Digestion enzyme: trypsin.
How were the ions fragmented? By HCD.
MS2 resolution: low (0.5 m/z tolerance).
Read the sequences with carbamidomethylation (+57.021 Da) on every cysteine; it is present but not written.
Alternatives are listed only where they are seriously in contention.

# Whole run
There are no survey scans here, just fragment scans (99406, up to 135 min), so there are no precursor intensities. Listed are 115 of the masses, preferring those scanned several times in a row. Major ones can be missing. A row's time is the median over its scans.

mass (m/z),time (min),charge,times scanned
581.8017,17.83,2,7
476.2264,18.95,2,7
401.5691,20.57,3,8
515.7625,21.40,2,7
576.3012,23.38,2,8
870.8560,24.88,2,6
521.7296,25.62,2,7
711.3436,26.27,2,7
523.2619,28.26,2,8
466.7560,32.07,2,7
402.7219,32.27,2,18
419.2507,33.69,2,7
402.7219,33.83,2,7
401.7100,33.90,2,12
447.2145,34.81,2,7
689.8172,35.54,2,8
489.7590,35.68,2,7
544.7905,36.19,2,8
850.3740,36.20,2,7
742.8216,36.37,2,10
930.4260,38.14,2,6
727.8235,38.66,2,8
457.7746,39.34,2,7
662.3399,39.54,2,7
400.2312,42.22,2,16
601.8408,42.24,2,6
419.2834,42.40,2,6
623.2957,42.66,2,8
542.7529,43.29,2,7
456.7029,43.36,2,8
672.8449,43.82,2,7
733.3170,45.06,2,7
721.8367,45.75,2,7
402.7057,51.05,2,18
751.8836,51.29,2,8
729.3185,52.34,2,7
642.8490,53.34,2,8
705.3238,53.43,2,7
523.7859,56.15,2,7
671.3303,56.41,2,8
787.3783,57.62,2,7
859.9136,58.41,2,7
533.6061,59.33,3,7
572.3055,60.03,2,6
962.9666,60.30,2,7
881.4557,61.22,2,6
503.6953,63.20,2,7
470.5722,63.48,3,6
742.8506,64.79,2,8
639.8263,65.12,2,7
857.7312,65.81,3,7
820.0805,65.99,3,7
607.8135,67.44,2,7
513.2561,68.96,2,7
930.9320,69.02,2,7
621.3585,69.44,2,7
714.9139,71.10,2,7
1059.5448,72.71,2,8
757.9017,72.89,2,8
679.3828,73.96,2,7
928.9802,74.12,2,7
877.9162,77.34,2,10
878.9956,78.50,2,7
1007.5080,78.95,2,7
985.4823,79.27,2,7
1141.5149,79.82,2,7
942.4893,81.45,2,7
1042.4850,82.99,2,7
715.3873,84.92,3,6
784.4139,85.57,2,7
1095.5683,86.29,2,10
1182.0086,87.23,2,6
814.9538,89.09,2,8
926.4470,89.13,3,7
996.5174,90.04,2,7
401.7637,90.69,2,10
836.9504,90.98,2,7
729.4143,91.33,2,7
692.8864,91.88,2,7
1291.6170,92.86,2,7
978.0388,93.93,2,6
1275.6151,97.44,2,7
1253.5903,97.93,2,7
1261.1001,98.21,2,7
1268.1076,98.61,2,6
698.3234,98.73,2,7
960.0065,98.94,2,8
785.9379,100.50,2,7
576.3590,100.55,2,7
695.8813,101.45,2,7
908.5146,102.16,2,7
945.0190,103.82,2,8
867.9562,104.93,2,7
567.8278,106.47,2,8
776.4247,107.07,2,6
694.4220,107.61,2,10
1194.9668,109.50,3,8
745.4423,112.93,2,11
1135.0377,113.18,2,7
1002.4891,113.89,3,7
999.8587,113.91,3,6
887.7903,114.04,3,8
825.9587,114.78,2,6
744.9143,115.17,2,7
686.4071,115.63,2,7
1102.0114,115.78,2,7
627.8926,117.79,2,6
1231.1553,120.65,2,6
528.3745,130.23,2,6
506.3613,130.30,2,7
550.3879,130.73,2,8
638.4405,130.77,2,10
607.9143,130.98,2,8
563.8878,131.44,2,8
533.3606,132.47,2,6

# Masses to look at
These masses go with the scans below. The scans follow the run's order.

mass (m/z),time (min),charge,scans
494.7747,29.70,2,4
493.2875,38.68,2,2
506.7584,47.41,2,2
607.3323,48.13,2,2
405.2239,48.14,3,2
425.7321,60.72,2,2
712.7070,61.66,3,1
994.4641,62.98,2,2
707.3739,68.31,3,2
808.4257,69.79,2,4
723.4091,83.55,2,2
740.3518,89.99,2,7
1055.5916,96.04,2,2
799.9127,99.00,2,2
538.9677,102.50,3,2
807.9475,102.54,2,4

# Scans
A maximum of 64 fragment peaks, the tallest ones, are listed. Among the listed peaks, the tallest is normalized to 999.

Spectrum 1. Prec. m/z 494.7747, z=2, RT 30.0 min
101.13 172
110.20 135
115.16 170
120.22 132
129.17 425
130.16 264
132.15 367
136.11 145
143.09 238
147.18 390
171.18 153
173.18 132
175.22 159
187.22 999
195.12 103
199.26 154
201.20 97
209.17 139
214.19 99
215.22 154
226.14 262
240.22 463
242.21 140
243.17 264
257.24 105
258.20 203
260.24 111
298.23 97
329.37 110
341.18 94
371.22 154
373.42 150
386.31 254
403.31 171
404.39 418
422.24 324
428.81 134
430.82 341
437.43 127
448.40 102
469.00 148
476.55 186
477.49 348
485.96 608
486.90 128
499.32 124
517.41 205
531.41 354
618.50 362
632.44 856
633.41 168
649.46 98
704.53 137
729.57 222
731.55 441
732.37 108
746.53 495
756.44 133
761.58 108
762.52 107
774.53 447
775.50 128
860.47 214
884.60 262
Fragment matches:
147.18	y_1
260.24	y_2
404.39	y_4
517.41	y_5
618.50	y_6
746.53	y_7
243.17	b_2
371.22	b_3
129.17	y_1-H2O
386.31	y_4-H2O
226.14	b_2-NH3
215.22	a_2
729.57	b_7 or y_7-NH3
485.96	parent-H2O 2+
Possible identities:
- NQQTLGSLK (99%)

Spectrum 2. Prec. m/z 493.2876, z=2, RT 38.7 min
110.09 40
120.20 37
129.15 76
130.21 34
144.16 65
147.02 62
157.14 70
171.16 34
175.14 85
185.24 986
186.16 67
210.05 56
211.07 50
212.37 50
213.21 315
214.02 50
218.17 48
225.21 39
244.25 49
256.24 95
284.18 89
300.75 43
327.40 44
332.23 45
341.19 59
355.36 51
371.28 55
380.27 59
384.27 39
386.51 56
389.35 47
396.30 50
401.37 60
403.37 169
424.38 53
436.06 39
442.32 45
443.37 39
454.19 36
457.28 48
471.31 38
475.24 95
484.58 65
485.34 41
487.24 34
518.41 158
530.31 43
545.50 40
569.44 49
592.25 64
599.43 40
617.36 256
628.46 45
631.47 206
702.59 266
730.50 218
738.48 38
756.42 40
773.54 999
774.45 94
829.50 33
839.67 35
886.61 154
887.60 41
Fragment matches:
218.17	y_2
332.23	y_3
403.37	y_4
518.41	y_5
631.47	y_6
702.59	y_7
773.54	y_8
886.61	y_9
213.21	b_2
284.18	b_3
355.36	b_4
839.67	b_9
185.24	a_2
256.24	a_3
327.40	a_4
774.45	y_8 isotope
887.60	y_9 isotope
Possible identities:
- VIAALDANAK (99%)

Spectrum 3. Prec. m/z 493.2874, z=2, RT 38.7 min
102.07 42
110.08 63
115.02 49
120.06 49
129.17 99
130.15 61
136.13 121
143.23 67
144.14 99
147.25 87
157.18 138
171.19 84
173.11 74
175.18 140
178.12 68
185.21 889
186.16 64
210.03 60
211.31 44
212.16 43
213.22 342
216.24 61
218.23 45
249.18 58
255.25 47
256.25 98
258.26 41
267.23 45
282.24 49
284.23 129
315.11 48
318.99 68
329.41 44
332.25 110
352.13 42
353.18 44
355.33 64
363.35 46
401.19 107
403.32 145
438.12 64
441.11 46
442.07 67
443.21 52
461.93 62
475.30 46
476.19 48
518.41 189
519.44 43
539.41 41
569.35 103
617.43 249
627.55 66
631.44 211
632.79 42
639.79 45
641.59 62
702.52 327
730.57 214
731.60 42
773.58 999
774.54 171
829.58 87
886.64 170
Same precursor as scan 2 and at about the same time. Recurring here: that scan's y_2, y_3, y_4, y_5, y_6, y_7, y_8 and y_9.
Fragment matches:
147.25	y_1
218.23	y_2
332.25	y_3
403.32	y_4
518.41	y_5
631.44	y_6
702.52	y_7
773.58	y_8
886.64	y_9
213.22	b_2
284.23	b_3
355.33	b_4
129.17	y_1-H2O
185.21	a_2
256.25	a_3
519.44	y_5 isotope
774.54	y_8 isotope
Possible identities:
- VIAALDANAK (99%)

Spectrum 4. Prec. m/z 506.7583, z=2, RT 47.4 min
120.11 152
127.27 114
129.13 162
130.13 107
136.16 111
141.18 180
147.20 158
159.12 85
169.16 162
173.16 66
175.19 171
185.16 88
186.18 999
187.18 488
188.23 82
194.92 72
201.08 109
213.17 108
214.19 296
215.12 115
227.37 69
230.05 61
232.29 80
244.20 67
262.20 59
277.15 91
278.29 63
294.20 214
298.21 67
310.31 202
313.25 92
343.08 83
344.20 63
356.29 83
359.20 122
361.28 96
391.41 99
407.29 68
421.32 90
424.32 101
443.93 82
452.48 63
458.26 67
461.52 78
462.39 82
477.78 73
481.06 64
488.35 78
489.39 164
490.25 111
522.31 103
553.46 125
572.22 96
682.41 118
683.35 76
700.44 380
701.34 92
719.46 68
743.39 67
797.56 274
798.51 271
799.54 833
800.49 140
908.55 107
Fragment matches:
147.20	y_1
310.31	y_2
553.46	y_4
700.44	y_5
799.54	y_6
214.19	b_2
313.25	b_3
129.13	y_1-H2O
421.32	y_3-H2O
682.41	y_5-H2O
186.18	a_2
120.11	F immonium
136.16	Y immonium
701.34	y_5 isotope
800.49	y_6 isotope
Possible identities:
- NVVFNEYK (99%)

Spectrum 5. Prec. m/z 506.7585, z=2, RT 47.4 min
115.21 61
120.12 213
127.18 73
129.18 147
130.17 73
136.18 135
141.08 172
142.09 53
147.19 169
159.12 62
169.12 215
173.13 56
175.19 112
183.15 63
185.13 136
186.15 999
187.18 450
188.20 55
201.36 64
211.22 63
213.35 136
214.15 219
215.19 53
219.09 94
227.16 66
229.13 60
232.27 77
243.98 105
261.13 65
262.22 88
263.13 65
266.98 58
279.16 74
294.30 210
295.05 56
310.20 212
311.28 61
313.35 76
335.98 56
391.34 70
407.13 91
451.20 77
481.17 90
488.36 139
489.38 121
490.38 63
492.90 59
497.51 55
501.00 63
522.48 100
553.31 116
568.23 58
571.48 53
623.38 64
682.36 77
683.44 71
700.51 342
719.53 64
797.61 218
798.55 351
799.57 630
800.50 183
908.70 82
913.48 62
The same precursor as scan 4 and at about the same time. Recurring here: scan 4's b_2, b_3, y_1, y_2, y_4, y_5 and y_6.
Fragment matches:
147.19	y_1
310.20	y_2
553.31	y_4
700.51	y_5
799.57	y_6
214.15	b_2
313.35	b_3
129.18	y_1-H2O
682.36	y_5-H2O
186.15	a_2
120.12	F immonium
136.18	Y immonium
800.50	y_6 isotope
Possible identities:
- NVVFNEYK (98%)

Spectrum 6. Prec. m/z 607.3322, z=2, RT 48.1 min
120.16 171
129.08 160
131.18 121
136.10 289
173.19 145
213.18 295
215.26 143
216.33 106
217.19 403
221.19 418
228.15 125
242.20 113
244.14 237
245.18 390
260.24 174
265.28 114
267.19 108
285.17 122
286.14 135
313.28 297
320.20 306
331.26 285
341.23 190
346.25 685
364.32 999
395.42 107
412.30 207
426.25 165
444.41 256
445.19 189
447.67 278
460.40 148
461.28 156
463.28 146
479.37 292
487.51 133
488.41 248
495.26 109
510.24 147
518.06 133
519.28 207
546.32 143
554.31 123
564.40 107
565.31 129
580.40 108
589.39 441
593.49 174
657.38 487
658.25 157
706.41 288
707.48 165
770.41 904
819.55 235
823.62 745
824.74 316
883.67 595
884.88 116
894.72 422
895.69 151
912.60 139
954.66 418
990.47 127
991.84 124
Fragment matches:
260.24	y_2
823.62	y_7
894.72	y_8
221.19	b_2
320.20	b_3
488.41	b_5
954.66	b_9
593.49	y_5-H2O
460.40	a_5
824.74	y_7 isotope
895.69	y_8 isotope
Possible identities:
- YGVAPDHLTIK (98%)

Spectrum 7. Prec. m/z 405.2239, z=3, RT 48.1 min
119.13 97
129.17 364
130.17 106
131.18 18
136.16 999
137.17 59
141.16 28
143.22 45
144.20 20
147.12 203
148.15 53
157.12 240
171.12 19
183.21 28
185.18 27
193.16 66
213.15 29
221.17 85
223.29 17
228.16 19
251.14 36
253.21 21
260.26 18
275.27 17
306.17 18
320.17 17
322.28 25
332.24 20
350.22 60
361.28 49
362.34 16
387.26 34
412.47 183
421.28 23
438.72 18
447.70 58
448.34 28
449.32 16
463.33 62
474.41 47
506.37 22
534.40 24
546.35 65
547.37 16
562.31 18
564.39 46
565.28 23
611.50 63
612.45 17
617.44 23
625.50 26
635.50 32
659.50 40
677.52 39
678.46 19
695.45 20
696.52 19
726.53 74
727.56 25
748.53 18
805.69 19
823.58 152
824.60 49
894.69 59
Same neutral mass as scan 6, in a different charge state and at about the same time. The peaks in common include that scan's b_2, y_7 and y_8.
Fragment matches:
147.12	y_1
361.28	y_3
474.41	y_4
611.50	y_5
726.53	y_6
823.58	y_7
412.47	y_7 2+
894.69	y_8
221.17	b_2
534.40	b_10 2+
129.17	y_1-H2O
193.16	a_2
136.16	Y immonium
362.34	y_3 isotope
612.45	y_5 isotope
727.56	y_6 isotope
824.60	y_7 isotope
Possible identities:
- YGVAPDHLTIK (99%)

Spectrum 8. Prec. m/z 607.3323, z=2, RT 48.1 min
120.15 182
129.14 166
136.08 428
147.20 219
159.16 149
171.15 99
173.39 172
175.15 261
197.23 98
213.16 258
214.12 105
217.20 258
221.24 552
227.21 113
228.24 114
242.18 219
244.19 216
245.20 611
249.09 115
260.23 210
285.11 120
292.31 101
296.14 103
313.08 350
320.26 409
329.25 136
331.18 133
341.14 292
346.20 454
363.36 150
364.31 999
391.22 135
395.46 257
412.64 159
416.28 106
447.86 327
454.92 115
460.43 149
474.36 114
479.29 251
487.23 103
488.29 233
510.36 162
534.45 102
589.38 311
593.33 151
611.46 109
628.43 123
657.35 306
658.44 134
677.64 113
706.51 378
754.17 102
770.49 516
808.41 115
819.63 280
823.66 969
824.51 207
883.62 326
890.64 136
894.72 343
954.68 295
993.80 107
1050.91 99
The same neutral mass as scan 7, at another charge and at about the same time. Recurring here: that scan's b_2, y_1, y_4, y_5, y_7, y_7 2+ and y_8.
Fragment matches:
147.20	y_1
260.23	y_2
474.36	y_4
611.46	y_5
823.66	y_7
412.64	y_7 2+
894.72	y_8
447.86	y_8 2+
993.80	y_9
1050.91	y_10
221.24	b_2
320.26	b_3
391.22	b_4
488.29	b_5
954.68	b_9
292.31	a_3
363.36	a_4
824.51	y_7 isotope
Possible identities:
- YGVAPDHLTIK (99%)

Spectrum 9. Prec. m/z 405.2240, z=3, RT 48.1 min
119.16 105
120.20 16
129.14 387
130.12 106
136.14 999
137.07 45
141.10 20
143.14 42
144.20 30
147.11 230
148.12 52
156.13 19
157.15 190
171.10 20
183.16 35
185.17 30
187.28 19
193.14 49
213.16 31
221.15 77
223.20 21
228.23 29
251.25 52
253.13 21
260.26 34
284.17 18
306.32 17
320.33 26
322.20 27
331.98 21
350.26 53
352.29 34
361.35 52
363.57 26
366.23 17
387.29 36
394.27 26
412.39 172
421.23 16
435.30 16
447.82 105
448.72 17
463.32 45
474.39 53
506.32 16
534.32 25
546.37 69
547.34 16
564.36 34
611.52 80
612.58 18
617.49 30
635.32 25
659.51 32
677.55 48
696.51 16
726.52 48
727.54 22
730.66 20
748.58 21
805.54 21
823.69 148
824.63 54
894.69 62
Same neutral mass as scan 8, at another charge and at about the same time. Shared peaks include scan 8's y_1, y_2, y_4, y_5, y_7, y_7 2+, y_8 and y_8 2+.
Fragment matches:
147.11	y_1
260.26	y_2
361.35	y_3
474.39	y_4
611.52	y_5
726.52	y_6
823.69	y_7
412.39	y_7 2+
894.69	y_8
447.82	y_8 2+
221.15	b_2
320.33	b_3
129.14	y_1-H2O
805.54	y_7-H2O
193.14	a_2
136.14	Y immonium
612.58	y_5 isotope
727.54	y_6 isotope
824.63	y_7 isotope
Possible identities:
- YGVAPDHLTIK (99%)

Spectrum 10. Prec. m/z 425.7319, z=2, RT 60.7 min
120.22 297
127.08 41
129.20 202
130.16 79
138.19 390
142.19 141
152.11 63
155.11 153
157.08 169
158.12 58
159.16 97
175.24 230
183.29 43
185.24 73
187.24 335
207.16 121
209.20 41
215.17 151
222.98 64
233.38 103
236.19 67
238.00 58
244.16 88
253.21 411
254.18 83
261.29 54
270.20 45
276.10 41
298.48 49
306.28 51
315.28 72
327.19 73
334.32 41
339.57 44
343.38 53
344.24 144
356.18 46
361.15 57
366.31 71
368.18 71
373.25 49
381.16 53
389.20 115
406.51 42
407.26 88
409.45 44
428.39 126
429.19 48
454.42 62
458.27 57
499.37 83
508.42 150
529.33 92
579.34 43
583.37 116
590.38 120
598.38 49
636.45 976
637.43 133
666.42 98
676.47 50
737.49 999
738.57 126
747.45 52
Fragment matches:
175.24	y_1
508.42	y_3
579.34	y_4
636.45	y_5
737.49	y_6
215.17	b_2
676.47	b_6
344.24	y_2-NH3
187.24	a_2
244.16	a_3
315.28	a_4
120.22	F immonium
159.16	W immonium
637.43	y_5 isotope
738.57	y_6 isotope
Possible identities:
- ITGAFWR (99%)

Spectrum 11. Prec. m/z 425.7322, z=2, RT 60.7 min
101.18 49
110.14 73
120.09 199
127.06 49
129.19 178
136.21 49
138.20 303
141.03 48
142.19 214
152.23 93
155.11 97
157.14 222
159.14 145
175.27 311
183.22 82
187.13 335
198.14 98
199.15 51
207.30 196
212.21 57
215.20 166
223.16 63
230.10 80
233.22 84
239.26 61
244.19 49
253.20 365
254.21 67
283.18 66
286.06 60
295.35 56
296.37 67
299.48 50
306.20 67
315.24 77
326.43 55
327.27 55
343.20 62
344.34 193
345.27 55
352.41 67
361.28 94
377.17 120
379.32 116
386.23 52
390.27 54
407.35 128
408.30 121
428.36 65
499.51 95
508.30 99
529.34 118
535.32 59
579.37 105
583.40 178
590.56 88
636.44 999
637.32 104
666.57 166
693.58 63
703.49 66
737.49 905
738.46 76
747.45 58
The same precursor as scan 10 and at about the same time. The peaks in common include that scan's b_2, y_1, y_3, y_4, y_5 and y_6.
Fragment matches:
175.27	y_1
361.28	y_2
508.30	y_3
579.37	y_4
636.44	y_5
737.49	y_6
215.20	b_2
157.14	y_1-H2O
344.34	y_2-NH3
187.13	a_2
244.19	a_3
315.24	a_4
120.09	F immonium
159.14	W immonium
637.32	y_5 isotope
738.46	y_6 isotope
Possible identities:
- ITGAFWR (99%)

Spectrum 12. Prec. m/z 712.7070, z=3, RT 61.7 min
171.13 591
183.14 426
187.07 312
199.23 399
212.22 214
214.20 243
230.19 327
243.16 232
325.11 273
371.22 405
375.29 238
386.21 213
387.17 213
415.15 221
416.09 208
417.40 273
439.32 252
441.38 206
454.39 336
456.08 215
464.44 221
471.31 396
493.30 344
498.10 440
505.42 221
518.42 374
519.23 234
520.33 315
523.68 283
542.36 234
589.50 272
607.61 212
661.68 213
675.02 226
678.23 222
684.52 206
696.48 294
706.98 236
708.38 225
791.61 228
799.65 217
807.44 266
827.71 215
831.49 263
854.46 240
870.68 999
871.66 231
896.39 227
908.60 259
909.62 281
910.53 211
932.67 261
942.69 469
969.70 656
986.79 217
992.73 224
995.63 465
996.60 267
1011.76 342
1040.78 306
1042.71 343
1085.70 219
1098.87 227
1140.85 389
Fragment matches:
518.42	y_4
589.50	y_5
807.44	y_7
908.60	y_8
995.63	y_9
454.39	b_4
799.65	b_8
870.68	b_9
969.70	b_10
1040.78	b_11
986.79	b_20-H2O 2+
706.98	parent-H2O 3+
871.66	b_9 isotope
996.60	y_9 isotope
Possible identities:
- KIIVACGGAVATSTM[Oxidation]AAEEIK (99%)

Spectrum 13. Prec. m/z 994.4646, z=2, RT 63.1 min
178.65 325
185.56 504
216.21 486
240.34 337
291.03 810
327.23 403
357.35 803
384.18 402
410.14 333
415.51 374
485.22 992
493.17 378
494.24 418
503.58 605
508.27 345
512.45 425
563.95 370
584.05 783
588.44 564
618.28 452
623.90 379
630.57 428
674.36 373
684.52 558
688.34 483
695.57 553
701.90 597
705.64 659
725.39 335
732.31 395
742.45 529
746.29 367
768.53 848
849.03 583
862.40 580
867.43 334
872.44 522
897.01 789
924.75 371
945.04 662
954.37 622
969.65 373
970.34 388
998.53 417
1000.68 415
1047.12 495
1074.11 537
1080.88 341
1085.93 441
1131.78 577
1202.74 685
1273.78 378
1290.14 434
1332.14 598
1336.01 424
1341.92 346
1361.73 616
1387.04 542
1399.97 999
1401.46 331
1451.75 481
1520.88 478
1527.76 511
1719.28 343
Fragment matches: -
Possible identities: not identified

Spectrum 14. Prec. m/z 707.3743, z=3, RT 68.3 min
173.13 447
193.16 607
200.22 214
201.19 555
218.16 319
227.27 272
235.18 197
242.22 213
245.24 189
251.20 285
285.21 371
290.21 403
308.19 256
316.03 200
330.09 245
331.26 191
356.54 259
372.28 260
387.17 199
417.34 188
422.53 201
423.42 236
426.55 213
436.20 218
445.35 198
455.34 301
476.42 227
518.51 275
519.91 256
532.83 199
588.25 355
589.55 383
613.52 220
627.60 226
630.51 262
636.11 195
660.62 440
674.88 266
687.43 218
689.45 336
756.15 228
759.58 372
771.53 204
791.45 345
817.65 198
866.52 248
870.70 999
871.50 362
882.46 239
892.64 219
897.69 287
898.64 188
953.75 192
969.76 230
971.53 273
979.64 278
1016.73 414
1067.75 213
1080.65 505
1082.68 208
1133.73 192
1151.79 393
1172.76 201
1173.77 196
Relative to scan 12, this peptide measures about 16.00 Da lighter. Recurring here: scan 12's b_9, b_10, y_4 and y_5. Shifted by that mass: scan 12's y_7 to 791.45, y_8 to 892.64, y_9 to 979.64.
Fragment matches:
518.51	y_4
589.55	y_5
660.62	y_6
791.45	y_7
892.64	y_8
979.64	y_9
1080.65	y_10
1151.79	y_11
870.70	b_9
436.20	b_9 2+
969.76	b_10
866.52	b_18 2+
1133.73	y_11-H2O
426.55	a_4
Possible identities:
- KIIVACGGAVATSTMAAEEIK (99%)

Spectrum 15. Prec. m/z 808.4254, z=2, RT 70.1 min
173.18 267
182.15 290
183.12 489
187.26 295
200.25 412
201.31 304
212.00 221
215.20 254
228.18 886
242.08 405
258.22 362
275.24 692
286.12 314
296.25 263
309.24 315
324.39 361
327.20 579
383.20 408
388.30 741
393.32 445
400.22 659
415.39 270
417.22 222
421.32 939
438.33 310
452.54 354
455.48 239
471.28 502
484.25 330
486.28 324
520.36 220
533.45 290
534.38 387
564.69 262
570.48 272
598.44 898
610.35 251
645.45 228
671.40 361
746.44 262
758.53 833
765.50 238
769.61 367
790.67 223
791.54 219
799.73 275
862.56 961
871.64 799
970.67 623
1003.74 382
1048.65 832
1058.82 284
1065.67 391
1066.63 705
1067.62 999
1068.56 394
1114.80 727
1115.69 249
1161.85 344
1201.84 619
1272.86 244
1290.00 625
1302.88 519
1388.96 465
Fragment matches:
533.45	y_5
862.56	y_8
1048.65	y_9
1161.85	y_10
1290.00	y_11
645.45	y_11 2+
1388.96	y_12
228.18	b_2
327.20	b_3
455.48	b_4
415.39	y_4-NH3
1272.86	y_11-NH3
309.24	b_3-H2O
438.33	b_4-NH3
1065.67	b_9-H2O
200.25	a_2
799.73	parent-H2O 2+
Possible identities:
- QVVQLWNNTTDAVK (90%)

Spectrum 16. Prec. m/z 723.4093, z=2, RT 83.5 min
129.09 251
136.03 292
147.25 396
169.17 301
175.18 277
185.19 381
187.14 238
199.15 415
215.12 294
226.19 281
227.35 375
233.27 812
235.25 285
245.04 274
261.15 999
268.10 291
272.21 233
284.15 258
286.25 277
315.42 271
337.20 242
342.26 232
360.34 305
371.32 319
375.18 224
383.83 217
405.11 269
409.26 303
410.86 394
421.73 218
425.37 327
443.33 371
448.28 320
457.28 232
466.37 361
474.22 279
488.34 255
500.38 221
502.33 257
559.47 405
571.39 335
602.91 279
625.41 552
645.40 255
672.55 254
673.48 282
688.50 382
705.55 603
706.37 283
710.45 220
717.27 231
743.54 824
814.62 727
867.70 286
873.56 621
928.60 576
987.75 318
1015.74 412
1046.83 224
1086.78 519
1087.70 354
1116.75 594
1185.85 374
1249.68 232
Fragment matches:
175.18	y_1
488.34	y_4
559.47	y_5
672.55	y_6
743.54	y_7
814.62	y_8
928.60	y_9
1015.74	y_10
1086.78	y_11
1185.85	y_12
261.15	b_2
360.34	b_3
500.38	b_5-H2O
233.27	a_2
342.26	b_3-H2O or y_3-NH3
Possible identities:
- FIVASNAALAEIAR (99%)

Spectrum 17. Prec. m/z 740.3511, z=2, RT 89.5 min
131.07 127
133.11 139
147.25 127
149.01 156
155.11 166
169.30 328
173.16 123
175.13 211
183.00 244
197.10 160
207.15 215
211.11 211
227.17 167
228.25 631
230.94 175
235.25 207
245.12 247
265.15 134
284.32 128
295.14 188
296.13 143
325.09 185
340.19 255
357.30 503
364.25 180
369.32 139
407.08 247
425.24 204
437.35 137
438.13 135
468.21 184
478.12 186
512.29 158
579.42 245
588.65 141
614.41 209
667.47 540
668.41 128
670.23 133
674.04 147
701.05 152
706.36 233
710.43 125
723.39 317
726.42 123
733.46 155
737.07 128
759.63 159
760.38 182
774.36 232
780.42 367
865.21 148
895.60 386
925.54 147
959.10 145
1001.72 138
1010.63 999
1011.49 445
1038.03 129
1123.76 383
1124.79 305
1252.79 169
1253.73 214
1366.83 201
Fragment matches:
175.13	y_1
667.47	y_5
780.42	y_6
895.60	y_7
1010.63	y_8
1123.76	y_9
1252.79	y_10
1366.83	y_11
228.25	b_2
357.30	b_3
211.11	b_2-NH3
340.19	b_3-NH3
668.41	y_5 isotope
1011.49	y_8 isotope
1124.79	y_9 isotope
Possible identities:
- LNELDDLFESER (99%)

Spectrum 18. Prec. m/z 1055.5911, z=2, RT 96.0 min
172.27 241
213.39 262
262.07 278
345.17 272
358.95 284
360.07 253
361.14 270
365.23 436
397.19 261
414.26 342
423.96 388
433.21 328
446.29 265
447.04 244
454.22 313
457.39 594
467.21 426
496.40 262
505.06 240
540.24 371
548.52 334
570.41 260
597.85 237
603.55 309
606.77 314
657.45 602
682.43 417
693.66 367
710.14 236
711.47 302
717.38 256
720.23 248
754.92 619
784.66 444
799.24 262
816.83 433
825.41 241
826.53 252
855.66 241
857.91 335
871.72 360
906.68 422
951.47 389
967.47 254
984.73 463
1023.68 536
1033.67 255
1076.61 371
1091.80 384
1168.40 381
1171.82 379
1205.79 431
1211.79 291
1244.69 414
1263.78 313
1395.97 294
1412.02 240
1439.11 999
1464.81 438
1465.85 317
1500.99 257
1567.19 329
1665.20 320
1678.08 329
Fragment matches:
657.45	y_6
1171.82	y_11
1439.11	y_14
720.23	y_14 2+
1211.79	y_12-NH3
454.22	b_5-H2O
Possible identities:
- VASVDLSPLGTLAQTPALQTK (60%)
- another sequence or form (40%)

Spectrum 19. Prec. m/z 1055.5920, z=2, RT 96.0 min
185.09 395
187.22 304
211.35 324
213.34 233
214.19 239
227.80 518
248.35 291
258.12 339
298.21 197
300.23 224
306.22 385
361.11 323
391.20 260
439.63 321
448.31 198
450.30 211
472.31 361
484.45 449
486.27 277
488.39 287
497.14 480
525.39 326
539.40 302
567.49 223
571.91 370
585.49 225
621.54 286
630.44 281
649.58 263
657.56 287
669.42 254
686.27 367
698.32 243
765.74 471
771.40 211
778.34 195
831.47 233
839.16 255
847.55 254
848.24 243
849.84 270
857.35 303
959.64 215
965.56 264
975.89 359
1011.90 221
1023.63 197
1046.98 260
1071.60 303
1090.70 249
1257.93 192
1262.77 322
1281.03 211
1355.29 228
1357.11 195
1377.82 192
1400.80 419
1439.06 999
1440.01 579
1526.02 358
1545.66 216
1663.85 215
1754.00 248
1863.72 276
Fragment matches:
248.35	y_2
657.56	y_6
1439.06	y_14
1526.02	y_15
1754.00	y_17
258.12	b_3
472.31	b_5
585.49	b_6
567.49	b_6-H2O
1046.98	parent-H2O 2+
1440.01	y_14 isotope
Possible identities:
- VASVDLSPLGTLAQTPALQTK (90%)

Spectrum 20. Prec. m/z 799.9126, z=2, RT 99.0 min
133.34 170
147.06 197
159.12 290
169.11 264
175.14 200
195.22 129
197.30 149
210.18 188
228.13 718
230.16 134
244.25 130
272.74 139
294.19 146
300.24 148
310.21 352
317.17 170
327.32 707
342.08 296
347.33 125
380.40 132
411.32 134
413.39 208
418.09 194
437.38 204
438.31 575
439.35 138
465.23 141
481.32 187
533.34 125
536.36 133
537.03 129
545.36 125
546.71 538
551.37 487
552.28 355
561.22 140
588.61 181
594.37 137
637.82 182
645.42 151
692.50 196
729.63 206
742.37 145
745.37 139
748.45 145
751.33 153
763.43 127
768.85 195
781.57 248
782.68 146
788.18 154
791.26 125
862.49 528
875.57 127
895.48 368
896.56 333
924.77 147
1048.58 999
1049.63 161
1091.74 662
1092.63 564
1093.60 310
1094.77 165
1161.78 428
Relative to scan 15, this peptide measures about 17.03 Da lighter. Shared peaks include scan 15's y_8, y_9, y_10 and y_11 2+. Shifted by that mass: scan 15's b_3 to 310.21, b_4 to 438.31.
Fragment matches:
147.06	y_1
317.17	y_3
748.45	y_7
862.49	y_8
1048.58	y_9
1161.78	y_10
645.42	y_11 2+
310.21	b_3
438.31	b_4
551.37	b_5
300.24	y_3-NH3
533.34	y_5 or b_5-H2O
791.26	parent-H2O 2+
159.12	W immonium
439.35	b_4 isotope
1049.63	y_9 isotope
Possible identities:
- [Gln->pyro-Glu]-QVVQLWNNTTDAVK (99%)

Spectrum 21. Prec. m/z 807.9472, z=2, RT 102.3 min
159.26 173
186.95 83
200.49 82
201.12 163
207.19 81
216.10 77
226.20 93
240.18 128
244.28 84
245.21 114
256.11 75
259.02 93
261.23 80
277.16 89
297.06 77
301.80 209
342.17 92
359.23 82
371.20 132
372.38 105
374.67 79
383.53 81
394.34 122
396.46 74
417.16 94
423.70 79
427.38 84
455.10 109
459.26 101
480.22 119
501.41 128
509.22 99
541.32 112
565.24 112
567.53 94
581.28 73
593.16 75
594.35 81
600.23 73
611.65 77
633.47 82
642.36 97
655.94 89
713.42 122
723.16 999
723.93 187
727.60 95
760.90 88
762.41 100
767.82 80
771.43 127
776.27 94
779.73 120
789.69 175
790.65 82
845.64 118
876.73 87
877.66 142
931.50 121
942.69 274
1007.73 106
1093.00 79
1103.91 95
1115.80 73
Fragment matches:
244.28	y_2
501.41	y_5
600.23	y_6
713.42	y_7
876.73	y_8
1103.91	y_10
723.16	y_13 2+
779.73	y_14 2+
226.20	y_2-H2O
240.18	a_3
Possible identities:
- GLPPFNIYLVEAGPK (99%)

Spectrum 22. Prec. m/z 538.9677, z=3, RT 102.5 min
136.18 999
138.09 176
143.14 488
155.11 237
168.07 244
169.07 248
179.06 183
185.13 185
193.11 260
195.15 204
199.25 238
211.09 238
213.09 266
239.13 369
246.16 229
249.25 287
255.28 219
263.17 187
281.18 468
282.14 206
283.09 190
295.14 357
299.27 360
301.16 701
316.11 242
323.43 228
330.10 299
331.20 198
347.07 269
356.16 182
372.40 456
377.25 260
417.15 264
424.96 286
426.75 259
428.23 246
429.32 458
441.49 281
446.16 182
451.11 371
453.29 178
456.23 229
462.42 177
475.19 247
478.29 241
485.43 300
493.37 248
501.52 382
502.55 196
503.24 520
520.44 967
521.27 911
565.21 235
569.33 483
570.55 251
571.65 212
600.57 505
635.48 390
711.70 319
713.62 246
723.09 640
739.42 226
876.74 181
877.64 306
Same neutral mass as scan 21, at another charge and at about the same time. Recurring here: scan 21's y_5, y_6, y_7, y_8 and y_13 2+.
Fragment matches:
301.16	y_3
372.40	y_4
501.52	y_5
600.57	y_6
713.62	y_7
876.74	y_8
723.09	y_13 2+
739.42	b_7
143.14	a_2
136.18	Y immonium
Possible identities:
- GLPPFNIYLVEAGPK (99%)

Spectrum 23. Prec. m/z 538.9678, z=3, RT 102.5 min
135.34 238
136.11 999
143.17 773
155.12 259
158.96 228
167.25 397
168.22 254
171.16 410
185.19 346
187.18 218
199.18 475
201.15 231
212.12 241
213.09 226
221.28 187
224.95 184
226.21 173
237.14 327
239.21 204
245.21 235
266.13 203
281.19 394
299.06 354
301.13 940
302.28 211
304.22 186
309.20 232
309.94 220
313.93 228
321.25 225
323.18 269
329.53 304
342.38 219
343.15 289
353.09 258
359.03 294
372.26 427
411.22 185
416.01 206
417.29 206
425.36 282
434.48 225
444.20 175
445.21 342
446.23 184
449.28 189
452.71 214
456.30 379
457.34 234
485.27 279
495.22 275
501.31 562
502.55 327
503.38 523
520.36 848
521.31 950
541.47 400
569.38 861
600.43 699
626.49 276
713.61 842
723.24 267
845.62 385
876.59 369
The same precursor as scan 22 and at about the same time. The peaks in common include that scan's y_3, y_4, y_5, y_6, y_7, y_8 and y_13 2+.
Fragment matches:
301.13	y_3
372.26	y_4
501.31	y_5
600.43	y_6
713.61	y_7
876.59	y_8
723.24	y_13 2+
171.16	b_2
226.21	y_2-H2O
143.17	a_2
136.11	Y immonium
Possible identities:
- GLPPFNIYLVEAGPK (99%)

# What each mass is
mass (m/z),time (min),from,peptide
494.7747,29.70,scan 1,NQQTLGSLK
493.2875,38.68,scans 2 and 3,VIAALDANAK
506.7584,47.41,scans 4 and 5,NVVFNEYK
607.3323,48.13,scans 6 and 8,YGVAPDHLTIK
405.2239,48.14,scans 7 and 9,YGVAPDHLTIK
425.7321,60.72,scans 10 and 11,ITGAFWR
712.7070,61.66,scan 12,KIIVACGGAVATSTM[Oxidation]AAEEIK
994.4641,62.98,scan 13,no label
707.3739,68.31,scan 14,KIIVACGGAVATSTMAAEEIK
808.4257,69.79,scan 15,QVVQLWNNTTDAVK
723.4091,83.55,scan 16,FIVASNAALAEIAR
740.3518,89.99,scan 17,LNELDDLFESER
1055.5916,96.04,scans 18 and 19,VASVDLSPLGTLAQTPALQTK
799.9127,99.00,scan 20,[Gln->pyro-Glu]-QVVQLWNNTTDAVK
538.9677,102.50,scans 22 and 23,GLPPFNIYLVEAGPK
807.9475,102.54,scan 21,GLPPFNIYLVEAGPK